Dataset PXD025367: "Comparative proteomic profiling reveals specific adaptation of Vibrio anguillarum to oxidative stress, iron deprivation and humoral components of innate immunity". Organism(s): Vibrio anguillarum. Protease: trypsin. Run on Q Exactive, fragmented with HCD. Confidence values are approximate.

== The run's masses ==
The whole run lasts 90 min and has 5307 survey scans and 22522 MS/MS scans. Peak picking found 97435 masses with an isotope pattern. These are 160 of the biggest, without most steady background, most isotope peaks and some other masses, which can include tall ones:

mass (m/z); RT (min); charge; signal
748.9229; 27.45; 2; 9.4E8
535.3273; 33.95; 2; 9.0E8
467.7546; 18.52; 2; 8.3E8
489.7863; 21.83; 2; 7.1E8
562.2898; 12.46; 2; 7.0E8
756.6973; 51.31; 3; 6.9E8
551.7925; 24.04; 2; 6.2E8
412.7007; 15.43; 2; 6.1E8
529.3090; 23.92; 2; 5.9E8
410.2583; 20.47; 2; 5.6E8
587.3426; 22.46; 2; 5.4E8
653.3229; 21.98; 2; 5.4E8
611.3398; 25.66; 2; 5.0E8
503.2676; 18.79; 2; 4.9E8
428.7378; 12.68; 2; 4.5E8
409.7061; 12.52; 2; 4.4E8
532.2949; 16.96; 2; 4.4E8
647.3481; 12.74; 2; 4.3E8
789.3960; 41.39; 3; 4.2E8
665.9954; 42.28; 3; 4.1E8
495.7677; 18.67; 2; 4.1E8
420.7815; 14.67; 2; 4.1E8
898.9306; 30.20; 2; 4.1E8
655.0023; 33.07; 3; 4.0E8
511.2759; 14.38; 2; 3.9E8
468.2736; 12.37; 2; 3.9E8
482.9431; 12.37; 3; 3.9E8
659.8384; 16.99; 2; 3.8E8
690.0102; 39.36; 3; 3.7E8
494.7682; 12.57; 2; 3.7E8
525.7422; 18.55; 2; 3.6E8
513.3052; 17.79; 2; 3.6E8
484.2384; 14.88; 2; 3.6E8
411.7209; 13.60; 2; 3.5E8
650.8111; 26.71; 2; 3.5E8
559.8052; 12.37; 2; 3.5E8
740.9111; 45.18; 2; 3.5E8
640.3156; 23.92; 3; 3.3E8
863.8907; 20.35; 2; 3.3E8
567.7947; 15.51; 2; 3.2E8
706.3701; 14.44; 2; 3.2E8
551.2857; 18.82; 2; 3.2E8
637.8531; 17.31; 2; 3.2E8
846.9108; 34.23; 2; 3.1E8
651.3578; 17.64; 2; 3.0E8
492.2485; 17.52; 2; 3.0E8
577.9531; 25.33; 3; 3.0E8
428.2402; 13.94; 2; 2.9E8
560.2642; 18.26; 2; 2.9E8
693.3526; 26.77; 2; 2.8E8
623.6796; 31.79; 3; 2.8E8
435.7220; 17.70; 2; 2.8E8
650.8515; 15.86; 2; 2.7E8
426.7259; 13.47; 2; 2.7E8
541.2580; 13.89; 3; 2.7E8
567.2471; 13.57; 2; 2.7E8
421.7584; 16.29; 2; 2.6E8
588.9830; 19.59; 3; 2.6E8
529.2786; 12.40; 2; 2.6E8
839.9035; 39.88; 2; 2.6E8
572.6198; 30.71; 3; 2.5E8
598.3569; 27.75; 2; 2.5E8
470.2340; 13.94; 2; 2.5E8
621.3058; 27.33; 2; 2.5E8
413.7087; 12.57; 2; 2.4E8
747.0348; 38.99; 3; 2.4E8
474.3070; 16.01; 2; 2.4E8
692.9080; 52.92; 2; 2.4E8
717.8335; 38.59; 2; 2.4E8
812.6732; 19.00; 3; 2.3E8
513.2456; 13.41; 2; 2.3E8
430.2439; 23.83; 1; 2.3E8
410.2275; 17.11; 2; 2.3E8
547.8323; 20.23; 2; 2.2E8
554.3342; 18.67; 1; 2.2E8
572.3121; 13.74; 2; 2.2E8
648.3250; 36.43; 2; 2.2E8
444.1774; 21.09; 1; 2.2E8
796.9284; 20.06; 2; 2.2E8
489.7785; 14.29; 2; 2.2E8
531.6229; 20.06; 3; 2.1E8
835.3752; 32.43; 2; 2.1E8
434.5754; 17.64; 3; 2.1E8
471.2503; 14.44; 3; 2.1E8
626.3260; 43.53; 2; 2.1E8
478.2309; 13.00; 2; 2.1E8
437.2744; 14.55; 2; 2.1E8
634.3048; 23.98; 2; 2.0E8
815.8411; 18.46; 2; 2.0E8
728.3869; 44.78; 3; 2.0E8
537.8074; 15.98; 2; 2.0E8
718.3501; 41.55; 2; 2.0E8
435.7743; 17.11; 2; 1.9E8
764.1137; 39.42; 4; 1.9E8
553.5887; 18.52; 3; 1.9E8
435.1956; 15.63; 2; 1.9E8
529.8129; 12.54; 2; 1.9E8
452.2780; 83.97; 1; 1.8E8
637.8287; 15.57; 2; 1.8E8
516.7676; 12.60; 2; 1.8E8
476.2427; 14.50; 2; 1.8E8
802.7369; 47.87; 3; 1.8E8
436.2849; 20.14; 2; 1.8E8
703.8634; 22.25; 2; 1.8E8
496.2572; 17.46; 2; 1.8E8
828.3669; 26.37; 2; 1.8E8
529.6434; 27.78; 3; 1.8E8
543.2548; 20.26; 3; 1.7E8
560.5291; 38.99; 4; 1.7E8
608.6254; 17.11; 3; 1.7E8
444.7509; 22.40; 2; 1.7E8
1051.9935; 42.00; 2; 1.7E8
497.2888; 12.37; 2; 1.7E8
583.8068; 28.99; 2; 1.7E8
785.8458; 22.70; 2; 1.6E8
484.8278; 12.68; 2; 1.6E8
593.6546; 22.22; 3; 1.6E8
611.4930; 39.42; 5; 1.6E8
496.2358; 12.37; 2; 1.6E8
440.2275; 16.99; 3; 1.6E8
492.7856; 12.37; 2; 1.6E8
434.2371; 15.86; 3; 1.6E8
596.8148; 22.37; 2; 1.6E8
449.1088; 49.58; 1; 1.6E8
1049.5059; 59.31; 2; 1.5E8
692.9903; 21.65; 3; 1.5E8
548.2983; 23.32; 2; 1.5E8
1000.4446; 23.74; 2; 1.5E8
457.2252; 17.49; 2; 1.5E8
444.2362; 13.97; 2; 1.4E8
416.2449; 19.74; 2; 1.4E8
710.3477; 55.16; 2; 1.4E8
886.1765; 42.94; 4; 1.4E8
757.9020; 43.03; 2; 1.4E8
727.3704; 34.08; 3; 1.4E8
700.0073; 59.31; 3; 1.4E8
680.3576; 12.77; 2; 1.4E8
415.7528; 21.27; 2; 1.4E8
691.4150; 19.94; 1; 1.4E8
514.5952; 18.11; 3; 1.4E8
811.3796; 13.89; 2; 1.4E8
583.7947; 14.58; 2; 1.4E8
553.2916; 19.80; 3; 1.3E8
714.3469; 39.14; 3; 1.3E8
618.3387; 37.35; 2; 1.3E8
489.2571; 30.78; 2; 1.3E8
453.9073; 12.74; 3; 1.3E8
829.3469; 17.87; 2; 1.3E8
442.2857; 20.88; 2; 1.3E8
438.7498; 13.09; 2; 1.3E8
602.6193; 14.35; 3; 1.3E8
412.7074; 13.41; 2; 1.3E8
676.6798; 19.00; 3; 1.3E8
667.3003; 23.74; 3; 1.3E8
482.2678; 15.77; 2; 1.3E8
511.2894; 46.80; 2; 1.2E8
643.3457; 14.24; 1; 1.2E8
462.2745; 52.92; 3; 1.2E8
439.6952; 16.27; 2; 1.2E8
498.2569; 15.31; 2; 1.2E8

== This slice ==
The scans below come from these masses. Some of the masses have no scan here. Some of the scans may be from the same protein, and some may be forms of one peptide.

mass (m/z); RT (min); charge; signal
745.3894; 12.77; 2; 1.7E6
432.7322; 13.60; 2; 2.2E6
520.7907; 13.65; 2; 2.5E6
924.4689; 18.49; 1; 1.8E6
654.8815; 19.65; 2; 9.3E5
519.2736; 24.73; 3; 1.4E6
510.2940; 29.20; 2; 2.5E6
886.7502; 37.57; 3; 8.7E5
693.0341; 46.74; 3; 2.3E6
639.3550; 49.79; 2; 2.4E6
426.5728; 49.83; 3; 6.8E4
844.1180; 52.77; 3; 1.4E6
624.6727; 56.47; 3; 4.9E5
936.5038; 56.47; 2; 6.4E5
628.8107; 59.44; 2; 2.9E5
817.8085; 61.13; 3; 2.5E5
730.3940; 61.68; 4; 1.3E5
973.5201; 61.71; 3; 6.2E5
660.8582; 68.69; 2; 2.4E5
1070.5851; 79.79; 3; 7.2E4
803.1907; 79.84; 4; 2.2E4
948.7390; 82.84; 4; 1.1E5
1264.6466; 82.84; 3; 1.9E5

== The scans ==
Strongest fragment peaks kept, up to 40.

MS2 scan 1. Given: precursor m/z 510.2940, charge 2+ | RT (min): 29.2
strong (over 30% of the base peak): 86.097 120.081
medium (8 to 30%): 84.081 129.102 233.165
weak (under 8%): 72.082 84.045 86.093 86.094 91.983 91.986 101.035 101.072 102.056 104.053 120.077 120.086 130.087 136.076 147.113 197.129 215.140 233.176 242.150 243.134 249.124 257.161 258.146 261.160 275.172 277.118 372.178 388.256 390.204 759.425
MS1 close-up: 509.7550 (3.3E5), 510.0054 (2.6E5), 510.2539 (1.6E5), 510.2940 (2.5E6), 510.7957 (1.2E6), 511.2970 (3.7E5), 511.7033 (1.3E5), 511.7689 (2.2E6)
First choice: LFELELQK (99%)
Identified fragments:
Imm-E-H2O	84.05
Imm-K-NH3	84.08
Imm-L/I	86.10
Imm-Q	101.07
Imm-E	102.06
Imm-F	120.08
y1-H2O	129.10
y1-NH3	130.09
y1	147.11
internal-EL-CO	215.14
a2	233.17
internal-LQ	242.15
internal-EL	243.13
internal-FE-CO	249.12
y2-H2O	257.16
y2-NH3	258.15
b2	261.16
y2	275.17
internal-FE	277.12
internal-ELE	372.18
y3	388.26
b3	390.20
y6	759.43

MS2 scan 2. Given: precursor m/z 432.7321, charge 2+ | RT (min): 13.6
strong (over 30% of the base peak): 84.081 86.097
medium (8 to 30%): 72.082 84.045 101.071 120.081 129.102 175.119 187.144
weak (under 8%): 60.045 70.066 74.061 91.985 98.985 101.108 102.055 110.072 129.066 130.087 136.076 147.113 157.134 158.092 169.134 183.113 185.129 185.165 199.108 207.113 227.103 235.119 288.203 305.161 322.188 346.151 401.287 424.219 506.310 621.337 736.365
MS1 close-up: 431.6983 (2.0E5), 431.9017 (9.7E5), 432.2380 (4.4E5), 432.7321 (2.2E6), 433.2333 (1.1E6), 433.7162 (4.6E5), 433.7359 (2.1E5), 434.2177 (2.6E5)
First choice: KDDALFR (99%)
Identified fragments:
Imm-K-NH3	84.08
Imm-L/I	86.10
a1	101.11
Imm-F	120.08
y1-NH3	158.09
y1	175.12
b2-NH3	227.10
y2-NH3	305.16
y2	322.19
p-NH3++	424.22
y4	506.31
y5	621.34
y6	736.37

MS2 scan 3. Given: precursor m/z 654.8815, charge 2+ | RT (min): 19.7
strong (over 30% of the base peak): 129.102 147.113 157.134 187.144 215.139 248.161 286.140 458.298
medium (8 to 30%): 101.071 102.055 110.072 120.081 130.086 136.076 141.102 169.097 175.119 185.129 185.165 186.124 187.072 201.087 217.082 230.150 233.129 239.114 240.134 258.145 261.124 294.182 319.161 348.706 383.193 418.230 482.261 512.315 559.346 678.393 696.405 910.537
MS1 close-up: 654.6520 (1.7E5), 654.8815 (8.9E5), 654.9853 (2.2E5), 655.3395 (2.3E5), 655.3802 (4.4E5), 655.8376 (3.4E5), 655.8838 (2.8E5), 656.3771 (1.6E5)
First choice: ADVITLHTPITK (99%)
Identified fragments:
Imm-H	110.07
y1-H2O	129.10
y1-NH3	130.09
y1	147.11
b2	187.07
internal-IT-CO	187.14
internal-IT	215.14
y2-H2O	230.15
internal-HT	239.11
y2	248.16
a3	258.15
b3	286.14
y6++	348.71
y4	458.30
b5-H2O	482.26
y9++	512.32
y5	559.35
y6-H2O	678.39
y6	696.41
y8	910.54

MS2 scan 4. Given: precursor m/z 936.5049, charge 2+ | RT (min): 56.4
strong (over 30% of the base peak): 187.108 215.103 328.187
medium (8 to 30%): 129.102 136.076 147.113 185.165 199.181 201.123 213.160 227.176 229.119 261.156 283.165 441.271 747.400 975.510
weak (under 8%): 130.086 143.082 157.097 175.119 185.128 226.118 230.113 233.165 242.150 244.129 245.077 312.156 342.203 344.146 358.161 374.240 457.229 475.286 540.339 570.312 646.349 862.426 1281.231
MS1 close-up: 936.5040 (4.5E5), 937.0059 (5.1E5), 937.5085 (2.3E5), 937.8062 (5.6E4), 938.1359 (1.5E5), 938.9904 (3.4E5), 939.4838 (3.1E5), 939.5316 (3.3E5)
First choice: DVLLVEDIIDTGNTLNK (99%)
Identified fragments:
y1-H2O	129.10
y1-NH3	130.09
y1	147.11
internal-VL-CO	185.17
a2	187.11
internal-LL-CO	199.18
internal-VE-CO	201.12
internal-VL	213.16
b2	215.10
internal-LL	227.18
internal-VE	229.12
y2-NH3	244.13
internal-ED	245.08
y2	261.16
b3	328.19
internal-LVE	342.20
internal-VED	344.15
internal-EDI	358.16
y3	374.24
b4	441.27
internal-LVED	457.23
y4	475.29
b5	540.34
y6	646.35
y7	747.40
y8	862.43
y9	975.51

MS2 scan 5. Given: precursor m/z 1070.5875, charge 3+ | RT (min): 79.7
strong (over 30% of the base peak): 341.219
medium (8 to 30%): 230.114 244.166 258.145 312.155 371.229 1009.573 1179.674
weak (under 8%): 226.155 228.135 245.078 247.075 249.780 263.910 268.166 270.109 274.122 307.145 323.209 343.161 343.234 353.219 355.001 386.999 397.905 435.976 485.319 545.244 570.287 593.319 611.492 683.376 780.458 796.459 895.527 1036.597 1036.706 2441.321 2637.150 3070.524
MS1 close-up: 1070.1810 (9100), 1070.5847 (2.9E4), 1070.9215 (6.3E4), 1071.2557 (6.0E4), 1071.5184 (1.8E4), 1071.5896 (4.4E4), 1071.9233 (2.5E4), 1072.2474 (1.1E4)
First choice: TVGIIGAGQVGSYLAEC(cam)LAGIGINVLLNDPPK (90%)
Identified fragments:
y2-H2O	226.16
internal-QV	228.14
y2	244.17
b3	258.15
internal-C(cam)L	274.12
y3-H2O	323.21
y3	341.22
internal-LND	343.16
a4	343.23
b4-H2O	353.22
b4	371.23
y5	570.29
y6	683.38
y7	796.46
y8	895.53
y9	1009.57
y11	1179.67

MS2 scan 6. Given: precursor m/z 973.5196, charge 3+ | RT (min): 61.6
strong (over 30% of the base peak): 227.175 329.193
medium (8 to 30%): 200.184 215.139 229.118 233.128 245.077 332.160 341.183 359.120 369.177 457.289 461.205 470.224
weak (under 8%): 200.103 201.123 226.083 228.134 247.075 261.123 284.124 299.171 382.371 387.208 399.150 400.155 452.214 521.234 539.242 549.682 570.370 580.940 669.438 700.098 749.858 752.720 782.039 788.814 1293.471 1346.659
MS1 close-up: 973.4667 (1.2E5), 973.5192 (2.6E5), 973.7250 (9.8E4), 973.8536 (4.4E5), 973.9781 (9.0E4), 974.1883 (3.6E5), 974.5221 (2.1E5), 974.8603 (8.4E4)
First choice: ILIDENMPYAESLFSQLGEVVLKPGR (60%)
Identified fragments:
internal-SL	201.12
b2	227.18
internal-ID	229.12
internal-PY-CO	233.13
internal-DE	245.08
internal-PY	261.12
internal-QLG	299.17
y3	329.19
internal-PYA	332.16
internal-DEN	359.12
y4	457.29
internal-PYAE	461.21
y5	570.37
y6	669.44

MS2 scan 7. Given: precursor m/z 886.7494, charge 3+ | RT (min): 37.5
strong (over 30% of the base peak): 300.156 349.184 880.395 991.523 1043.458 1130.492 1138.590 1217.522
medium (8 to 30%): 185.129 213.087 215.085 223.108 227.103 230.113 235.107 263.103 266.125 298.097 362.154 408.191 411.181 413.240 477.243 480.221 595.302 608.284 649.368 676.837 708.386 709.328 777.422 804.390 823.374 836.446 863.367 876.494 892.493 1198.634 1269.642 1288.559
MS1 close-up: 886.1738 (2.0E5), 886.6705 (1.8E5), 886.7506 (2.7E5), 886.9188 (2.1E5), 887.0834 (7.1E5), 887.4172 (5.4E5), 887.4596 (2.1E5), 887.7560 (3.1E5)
First choice: AIDLVHQVDFMTASSYGNTMQSSR (99%)
Identified fragments:
b2	185.13
internal-DF-CO	235.11
internal-DF	263.10
internal-HQ	266.13
b3	300.16
y3	349.18
b4	413.24
y4	477.24
internal-HQVD	480.22
y5	608.28
b6	649.37
b12-H2O++	676.84
y6	709.33
b7	777.42
y7	823.37
y8-NH3	863.37
b8	876.49
y8	880.40
b9	991.52
y9	1043.46
y10	1130.49
b10	1138.59
y11	1217.52
b11	1269.64
y12	1288.56
Further peaks fit a co-eluting peptide: HC(cam)ILAIQPDTEFTPPELDASSFHMGPELC(cam)TK/4 at m/z 886.17, with b2 298.10, y3 408.19, b3 411.18, b5 595.30, b6 708.39, y7 804.39, b7 836.45

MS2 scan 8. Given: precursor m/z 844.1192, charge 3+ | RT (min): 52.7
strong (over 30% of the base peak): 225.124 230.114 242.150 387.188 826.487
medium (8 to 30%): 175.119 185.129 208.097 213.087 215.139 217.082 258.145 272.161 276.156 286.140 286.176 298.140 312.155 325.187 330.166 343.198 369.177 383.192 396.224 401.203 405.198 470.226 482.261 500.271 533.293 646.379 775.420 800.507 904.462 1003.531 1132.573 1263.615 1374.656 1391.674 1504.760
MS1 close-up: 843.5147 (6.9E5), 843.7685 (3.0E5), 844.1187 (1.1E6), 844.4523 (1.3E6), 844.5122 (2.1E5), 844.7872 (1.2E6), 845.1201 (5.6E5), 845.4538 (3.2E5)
First choice: IQTAVDTIALLQMEVEELKEEK (99%)
Identified fragments:
internal-IA	185.13
internal-TI	215.14
internal-DT	217.08
b2-NH3	225.12
internal-QT	230.11
b2	242.15
y2-H2O	258.15
internal-TAV	272.16
y2	276.16
internal-AVD	286.14
internal-TIA	286.18
internal-DTI-H2O	312.16
b3-H2O	325.19
internal-DTI	330.17
b3	343.20
y3-H2O	387.19
b4-H2O	396.22
internal-DTIA	401.20
y3	405.20
internal-EELK	500.27
y4	533.29
y5	646.38
y6	775.42
y7	904.46
y8	1003.53
y9	1132.57
y10	1263.62
y11-NH3	1374.66
y11	1391.67
y12	1504.76

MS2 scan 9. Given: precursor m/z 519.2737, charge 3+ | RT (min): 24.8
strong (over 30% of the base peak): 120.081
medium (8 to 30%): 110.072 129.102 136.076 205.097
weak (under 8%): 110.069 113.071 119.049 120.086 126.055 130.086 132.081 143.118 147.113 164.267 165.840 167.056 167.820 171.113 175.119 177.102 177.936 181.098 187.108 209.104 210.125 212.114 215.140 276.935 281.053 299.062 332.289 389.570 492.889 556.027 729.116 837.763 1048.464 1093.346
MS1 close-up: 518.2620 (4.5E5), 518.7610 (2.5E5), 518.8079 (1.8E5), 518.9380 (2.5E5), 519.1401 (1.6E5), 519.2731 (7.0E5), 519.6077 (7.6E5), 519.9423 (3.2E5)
First choice: no reliable match

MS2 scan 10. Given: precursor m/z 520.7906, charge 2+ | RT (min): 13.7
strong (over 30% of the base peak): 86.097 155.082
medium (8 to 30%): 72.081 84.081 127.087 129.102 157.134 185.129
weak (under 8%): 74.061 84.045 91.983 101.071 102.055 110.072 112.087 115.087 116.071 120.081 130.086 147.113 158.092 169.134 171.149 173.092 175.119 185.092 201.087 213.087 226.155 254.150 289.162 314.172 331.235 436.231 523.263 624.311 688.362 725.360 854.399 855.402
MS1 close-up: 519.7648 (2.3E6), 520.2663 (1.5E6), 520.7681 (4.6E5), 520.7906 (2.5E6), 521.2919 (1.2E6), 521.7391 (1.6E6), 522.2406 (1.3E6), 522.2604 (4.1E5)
First choice: GPVVDNQALK (99%)
Identified fragments:
Imm-V	72.08
Imm-Q-NH3	84.05
Imm-K-NH3	84.08
Imm-L/I	86.10
Imm-Q	101.07
a2	127.09
y1-H2O	129.10
y1-NH3	130.09
y1	147.11
b2	155.08
a3	226.16
b3	254.15
y3	331.24
y6	688.36
Further peaks fit a co-eluting peptide: IAETTSFGGR/2 at m/z 519.77, with y1 175.12, b2 185.13, y3 289.16, b3 314.17, y4 436.23, y5 523.26, y6 624.31, y7 725.36, y8 854.40

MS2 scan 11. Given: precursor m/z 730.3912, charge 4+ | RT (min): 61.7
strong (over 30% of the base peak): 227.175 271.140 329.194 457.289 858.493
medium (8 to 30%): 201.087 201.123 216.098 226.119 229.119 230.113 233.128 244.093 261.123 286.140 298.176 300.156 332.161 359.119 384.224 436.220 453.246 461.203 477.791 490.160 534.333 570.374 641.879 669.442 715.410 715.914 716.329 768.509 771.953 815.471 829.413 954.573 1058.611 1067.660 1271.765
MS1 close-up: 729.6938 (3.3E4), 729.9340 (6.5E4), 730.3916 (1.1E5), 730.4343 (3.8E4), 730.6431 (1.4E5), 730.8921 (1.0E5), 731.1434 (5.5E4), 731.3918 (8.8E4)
First choice: ILIDENMPYAESLFSQLGEVVLKPGR (99%)
Identified fragments:
internal-AE	201.09
internal-SL	201.12
internal-SQ	216.10
b2	227.18
internal-ID	229.12
internal-PY-CO	233.13
internal-EN	244.09
internal-PY	261.12
internal-GEV	286.14
internal-LGE	300.16
y3	329.19
internal-PYA	332.16
internal-DEN	359.12
y4	457.29
internal-PYAE	461.20
y9++	477.79
internal-DENM	490.16
y10++	534.33
y5	570.37
y12++	641.88
y6	669.44
y13++	715.41
y13++ isotope	715.91
y7	768.51
y14++	771.95
y15++	815.47
b7	829.41
y9	954.57
y10	1067.66

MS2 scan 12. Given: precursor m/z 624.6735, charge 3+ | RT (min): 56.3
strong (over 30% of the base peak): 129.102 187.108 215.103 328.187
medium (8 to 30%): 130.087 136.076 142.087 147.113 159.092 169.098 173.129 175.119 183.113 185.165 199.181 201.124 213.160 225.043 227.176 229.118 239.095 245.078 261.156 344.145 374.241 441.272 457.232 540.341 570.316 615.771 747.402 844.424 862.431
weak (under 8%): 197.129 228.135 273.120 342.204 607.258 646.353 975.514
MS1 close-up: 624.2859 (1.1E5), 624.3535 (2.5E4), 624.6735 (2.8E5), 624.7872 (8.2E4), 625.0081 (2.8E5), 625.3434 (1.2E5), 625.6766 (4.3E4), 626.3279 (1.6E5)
The same neutral mass as scan 4, at another charge and at about the same time. Shared peaks include that scan's b5, y1, y2, y3, y6, y7, y8 and y9.
First choice: DVLLVEDIIDTGNTLNK (99%)
Identified fragments:
y1-H2O	129.10
y1-NH3	130.09
y1	147.11
internal-VL-CO	185.17
a2	187.11
internal-LL-CO	199.18
internal-VE-CO	201.12
internal-VL	213.16
b2	215.10
internal-LL	227.18
internal-LN	228.14
internal-VE	229.12
internal-ED	245.08
y2	261.16
internal-TGN	273.12
b3	328.19
internal-LVE	342.20
internal-VED	344.15
y3	374.24
b4	441.27
internal-LVED	457.23
b5	540.34
y6	646.35
y7	747.40
y8-H2O	844.42
y8	862.43
y9	975.51

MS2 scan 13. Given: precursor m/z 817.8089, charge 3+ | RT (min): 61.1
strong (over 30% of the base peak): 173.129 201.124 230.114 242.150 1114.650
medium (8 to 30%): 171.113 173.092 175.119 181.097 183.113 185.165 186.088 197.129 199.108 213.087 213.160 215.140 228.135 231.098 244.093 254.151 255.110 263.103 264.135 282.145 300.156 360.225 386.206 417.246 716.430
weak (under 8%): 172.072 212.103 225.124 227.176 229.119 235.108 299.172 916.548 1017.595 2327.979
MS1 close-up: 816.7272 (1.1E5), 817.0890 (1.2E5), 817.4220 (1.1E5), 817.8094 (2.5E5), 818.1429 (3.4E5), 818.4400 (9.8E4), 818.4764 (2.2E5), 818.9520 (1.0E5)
First choice: LQGQWLLSLNALPTTVSVLGNVK (90%)
Identified fragments:
b2-NH3	225.12
b2	242.15
b3-NH3	282.15
b3	299.17
internal-PTT	300.16
y3	360.23
internal-SLNA	386.21
y4	417.25
y7	716.43
y9	916.55
y10	1017.60
y11	1114.65

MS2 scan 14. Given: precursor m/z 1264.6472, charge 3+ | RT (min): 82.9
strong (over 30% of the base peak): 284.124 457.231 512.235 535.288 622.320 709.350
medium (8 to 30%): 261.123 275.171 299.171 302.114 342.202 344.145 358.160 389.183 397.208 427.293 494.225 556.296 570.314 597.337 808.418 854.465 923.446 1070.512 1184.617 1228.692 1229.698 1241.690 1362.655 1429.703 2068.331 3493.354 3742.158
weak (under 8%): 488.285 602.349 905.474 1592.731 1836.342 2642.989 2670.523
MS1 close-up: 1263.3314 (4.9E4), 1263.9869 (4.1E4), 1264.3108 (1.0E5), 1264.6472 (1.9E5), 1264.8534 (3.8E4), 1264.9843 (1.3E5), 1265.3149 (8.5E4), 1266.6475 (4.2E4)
First choice: VDELVINALN(deam)ASAQLPADIDWLSSALFDVSSPYQK at M+1 (45%) or VDELVINALNASAQLPADIDWLSSALFDVSSPYQK at M+2 (30%) or VDELVINALNASAQ(deam)LPADIDWLSSALFDVSSPYQK at M+1 (10%)
Identified fragments, taking the likeliest candidate:
internal-PY	261.12
y2	275.17
internal-PAD	284.12
internal-INA	299.17
internal-DW	302.11
internal-ELV	342.20
b3	344.15
internal-DEL	358.16
internal-PYQ	389.18
internal-LPAD	397.21
b4	457.23
internal-PADID	512.24
y4	535.29
b5	556.30
y5	622.32
y6	709.35
y7	808.42
b8	854.47
y8	923.45
y9	1070.51

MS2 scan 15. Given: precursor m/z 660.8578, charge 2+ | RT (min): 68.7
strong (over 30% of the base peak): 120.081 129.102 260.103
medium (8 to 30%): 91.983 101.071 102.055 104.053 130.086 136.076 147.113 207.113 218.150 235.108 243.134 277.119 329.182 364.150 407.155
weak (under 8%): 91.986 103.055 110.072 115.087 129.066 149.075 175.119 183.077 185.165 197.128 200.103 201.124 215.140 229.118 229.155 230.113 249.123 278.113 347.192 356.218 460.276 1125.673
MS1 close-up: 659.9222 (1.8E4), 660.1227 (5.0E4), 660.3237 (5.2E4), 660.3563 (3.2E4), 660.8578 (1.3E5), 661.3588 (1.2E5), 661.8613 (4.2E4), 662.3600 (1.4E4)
First choice: (carb)-SFEVLELLEAK (90%)
Identified fragments:
Imm-E	102.06
Imm-F	120.08
y1-H2O	129.10
y1-NH3	130.09
y1	147.11
y2-NH3	201.12
internal-LE-CO	215.14
y2	218.15
internal-EV	229.12
internal-LE	243.13
internal-FE-CO	249.12
b2-H2O	260.10
internal-FE	277.12
b2	278.11
y3-H2O	329.18
y3	347.19
internal-LEL	356.22
b3	407.16
y4	460.28

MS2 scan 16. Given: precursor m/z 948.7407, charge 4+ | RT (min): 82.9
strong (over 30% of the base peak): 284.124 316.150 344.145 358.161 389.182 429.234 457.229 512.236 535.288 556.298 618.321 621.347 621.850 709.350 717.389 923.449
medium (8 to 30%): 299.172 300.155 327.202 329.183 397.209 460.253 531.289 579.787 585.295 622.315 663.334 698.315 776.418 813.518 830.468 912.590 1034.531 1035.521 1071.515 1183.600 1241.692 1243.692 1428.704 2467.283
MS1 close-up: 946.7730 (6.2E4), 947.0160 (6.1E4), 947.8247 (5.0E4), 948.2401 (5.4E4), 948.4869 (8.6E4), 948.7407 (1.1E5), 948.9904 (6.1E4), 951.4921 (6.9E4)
First choice: VDELVINALNASAQLPADIDWLSSALFDVSSPYQK at M+2 (85%)
Identified fragments:
internal-PAD	284.12
internal-INA	299.17
internal-ADI	300.16
a3	316.15
internal-VIN	327.20
b3	344.15
internal-DEL	358.16
internal-PYQ	389.18
internal-LPAD	397.21
a4	429.23
b4	457.23
internal-PADID	512.24
y4	535.29
b5	556.30
y5	622.32
internal-PADIDW	698.32
y6	709.35
y8	923.45
y19++	1071.52
y10	1183.60
y13	1428.70

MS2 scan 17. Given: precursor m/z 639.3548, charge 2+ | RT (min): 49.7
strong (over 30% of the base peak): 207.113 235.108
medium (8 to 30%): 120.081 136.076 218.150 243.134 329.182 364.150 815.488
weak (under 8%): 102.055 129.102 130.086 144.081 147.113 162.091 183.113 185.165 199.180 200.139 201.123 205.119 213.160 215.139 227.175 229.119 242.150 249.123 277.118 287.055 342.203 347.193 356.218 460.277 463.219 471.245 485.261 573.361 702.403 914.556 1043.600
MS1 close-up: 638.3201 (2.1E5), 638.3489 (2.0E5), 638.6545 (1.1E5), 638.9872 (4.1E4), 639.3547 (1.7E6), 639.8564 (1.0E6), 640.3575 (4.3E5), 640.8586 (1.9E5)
Compared with scan 15, the neutral mass is about 43.01 Da lighter. Shared peaks include scan 15's y1, y2, y3 and y4. Moved by the same mass: scan 15's b2 to 235.11, b3 to 364.15.
First choice: SFEVLELLEAK (99%)
Identified fragments:
Imm-E	102.06
Imm-F	120.08
y1-H2O	129.10
y1-NH3	130.09
y1	147.11
internal-VL-CO	185.17
internal-LL-CO	199.18
y2-H2O	200.14
y2-NH3	201.12
a2	207.11
internal-VL	213.16
internal-LE-CO	215.14
y2	218.15
internal-LL	227.18
internal-EV	229.12
b2	235.11
internal-LE	243.13
internal-FE-CO	249.12
internal-FE	277.12
y3-H2O	329.18
internal-EVL	342.20
y3	347.19
internal-LEL	356.22
b3	364.15
y4	460.28
b4	463.22
internal-EVLE	471.25
internal-ELLE	485.26
y5	573.36
y6	702.40
y7	815.49
y8	914.56
y9	1043.60

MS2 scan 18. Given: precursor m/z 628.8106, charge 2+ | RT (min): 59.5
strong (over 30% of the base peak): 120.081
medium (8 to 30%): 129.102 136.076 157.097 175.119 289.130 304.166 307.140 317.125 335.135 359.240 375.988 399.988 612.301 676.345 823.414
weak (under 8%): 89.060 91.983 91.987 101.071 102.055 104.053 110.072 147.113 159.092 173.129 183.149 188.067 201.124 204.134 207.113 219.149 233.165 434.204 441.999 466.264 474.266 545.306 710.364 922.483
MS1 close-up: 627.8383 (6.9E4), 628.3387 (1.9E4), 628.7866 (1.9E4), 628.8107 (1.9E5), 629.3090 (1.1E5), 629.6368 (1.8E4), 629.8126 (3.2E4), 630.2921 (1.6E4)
First choice: (carb)-GSFVFMADLAR (85%)
Identified fragments:
Imm-M	104.05
Imm-F	120.08
y1	175.12
b2	188.07
a3	307.14
b3-H2O	317.13
b3	335.14
y3	359.24
b4	434.20
y4	474.27
y5	545.31
y6	676.35
y7	823.41
y8	922.48

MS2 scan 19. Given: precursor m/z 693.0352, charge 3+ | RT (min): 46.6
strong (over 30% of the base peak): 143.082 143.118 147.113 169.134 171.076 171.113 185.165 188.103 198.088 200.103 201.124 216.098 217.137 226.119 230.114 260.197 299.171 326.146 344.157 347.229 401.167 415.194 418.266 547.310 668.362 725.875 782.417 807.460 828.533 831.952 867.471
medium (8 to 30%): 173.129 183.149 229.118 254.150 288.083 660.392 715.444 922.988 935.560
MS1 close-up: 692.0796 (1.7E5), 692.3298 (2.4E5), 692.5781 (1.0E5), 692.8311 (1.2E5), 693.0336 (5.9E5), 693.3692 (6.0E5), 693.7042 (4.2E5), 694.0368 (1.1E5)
First choice: NTQAVLDGDLDKFIEASLK (99%)
Identified fragments:
internal-AV-CO	143.12
y1	147.11
internal-AV	171.11
a2	188.10
b2-H2O	198.09
internal-QA	200.10
y4-NH3++	201.12
b2	216.10
internal-LD	229.12
internal-TQ	230.11
y2	260.20
internal-DGD	288.08
internal-QAV	299.17
b3-H2O	326.15
b3	344.16
y3	347.23
internal-LDGD	401.17
b4	415.19
y4	418.27
y5	547.31
y6	660.39
y12++	668.36
y13++	725.88
y14++	782.42
y7	807.46
y15++	831.95
y16++	867.47
y17-NH3++	922.99
y8	935.56

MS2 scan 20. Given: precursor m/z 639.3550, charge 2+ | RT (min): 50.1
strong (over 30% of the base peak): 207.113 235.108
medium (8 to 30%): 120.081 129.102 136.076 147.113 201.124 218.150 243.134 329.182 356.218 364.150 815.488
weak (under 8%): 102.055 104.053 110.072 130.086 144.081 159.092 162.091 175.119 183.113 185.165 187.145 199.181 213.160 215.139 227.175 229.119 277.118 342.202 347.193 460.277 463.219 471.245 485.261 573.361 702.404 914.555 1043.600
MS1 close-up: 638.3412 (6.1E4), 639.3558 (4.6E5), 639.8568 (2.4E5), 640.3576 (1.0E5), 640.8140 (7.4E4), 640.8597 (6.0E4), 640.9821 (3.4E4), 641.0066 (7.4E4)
The same precursor as scan 17 and at about the same time. Shared peaks include that scan's y2, y3, y4, y5, y6, y7, y8 and y9.
First choice: SFEVLELLEAK (99%)
Identified fragments:
Imm-E	102.06
Imm-F	120.08
y1-H2O	129.10
y1-NH3	130.09
y1	147.11
internal-VL-CO	185.17
internal-LL-CO	199.18
y2-NH3	201.12
a2	207.11
internal-VL	213.16
internal-LE-CO	215.14
y2	218.15
internal-LL	227.18
internal-EV	229.12
b2	235.11
internal-LE	243.13
internal-FE	277.12
y3-H2O	329.18
internal-EVL	342.20
y3	347.19
internal-LEL	356.22
b3	364.15
y4	460.28
b4	463.22
internal-EVLE	471.25
internal-ELLE	485.26
y5	573.36
y6	702.40
y7	815.49
y8	914.56
y9	1043.60

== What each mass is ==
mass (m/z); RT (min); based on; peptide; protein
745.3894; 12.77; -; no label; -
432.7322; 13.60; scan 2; KDDALFR; pdxB
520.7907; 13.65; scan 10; GPVVDNQALK; pdxB
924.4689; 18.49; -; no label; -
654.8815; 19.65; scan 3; ADVITLHTPITK; pdxB
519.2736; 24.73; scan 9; no label; -
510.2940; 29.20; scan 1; LFELELQK; prfB
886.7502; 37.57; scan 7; AIDLVHQVDFMTASSYGNTMQSSR; hpt
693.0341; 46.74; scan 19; NTQAVLDGDLDKFIEASLK; prfB
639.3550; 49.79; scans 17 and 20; SFEVLELLEAK; zapB
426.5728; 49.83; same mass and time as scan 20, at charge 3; SFEVLELLEAK; zapB
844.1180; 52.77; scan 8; IQTAVDTIALLQMEVEELKEEK; zapB
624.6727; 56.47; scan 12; DVLLVEDIIDTGNTLNK; hpt
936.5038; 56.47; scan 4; DVLLVEDIIDTGNTLNK; hpt
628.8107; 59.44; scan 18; (carb)-GSFVFMADLAR; hpt
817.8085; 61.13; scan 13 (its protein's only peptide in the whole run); LQGQWLLSLNALPTTVSVLGNVK; wbfC (rests on one peptide)
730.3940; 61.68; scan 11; ILIDENMPYAESLFSQLGEVVLKPGR; pdxB
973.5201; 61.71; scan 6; ILIDENMPYAESLFSQLGEVVLKPGR (uncertain); pdxB, if the peptide is right
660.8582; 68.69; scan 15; (carb)-SFEVLELLEAK; zapB
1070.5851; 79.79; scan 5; TVGIIGAGQVGSYLAEC(cam)LAGIGINVLLNDPPK; pdxB
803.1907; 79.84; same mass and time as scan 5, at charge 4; TVGIIGAGQVGSYLAEC(cam)LAGIGINVLLNDPPK; pdxB
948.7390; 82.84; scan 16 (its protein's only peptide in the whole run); VDELVINALNASAQLPADIDWLSSALFDVSSPYQK at M+2; wbfC (rests on one peptide)
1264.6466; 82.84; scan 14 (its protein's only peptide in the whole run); VDELVINALN(deam)ASAQLPADIDWLSSALFDVSSPYQK at M+1 (uncertain); wbfC (rests on one peptide)

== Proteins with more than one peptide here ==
- Scans 1 and 19: 2 peptides of Peptide chain release factor 2 (prfB, A0A3M7LTS0). These scans cover residues 295-302 and 344-362 of its 365 residues.
- Scans 2, 3, 5, 10 and 11: 5 peptides of Erythronate-4-phosphate dehydrogenase (pdxB, A0AAW4BA63). These scans cover residues 3-28, 119-150, 169-180, 210-219 and 322-328 of its 381 residues. Scan 6 may belong here too.
- Scans 4, 7, 12 and 18: 3 peptides of Hypoxanthine phosphoribosyltransferase (hpt, A0A191W1L2). These scans cover residues 43-77 and 93-109 of its 176 residues.
- Scans 8, 15, 17 and 20: 2 peptides of Cell division protein ZapB (zapB, A0AAW4AVE4). These scans cover residues 2-34 of its 80 residues.
- Scans 13, 14 and 16: 2 peptides of WbfC (wbfC, A0SQG1). These scans cover residues 82-116 and 174-196 of its 289 residues.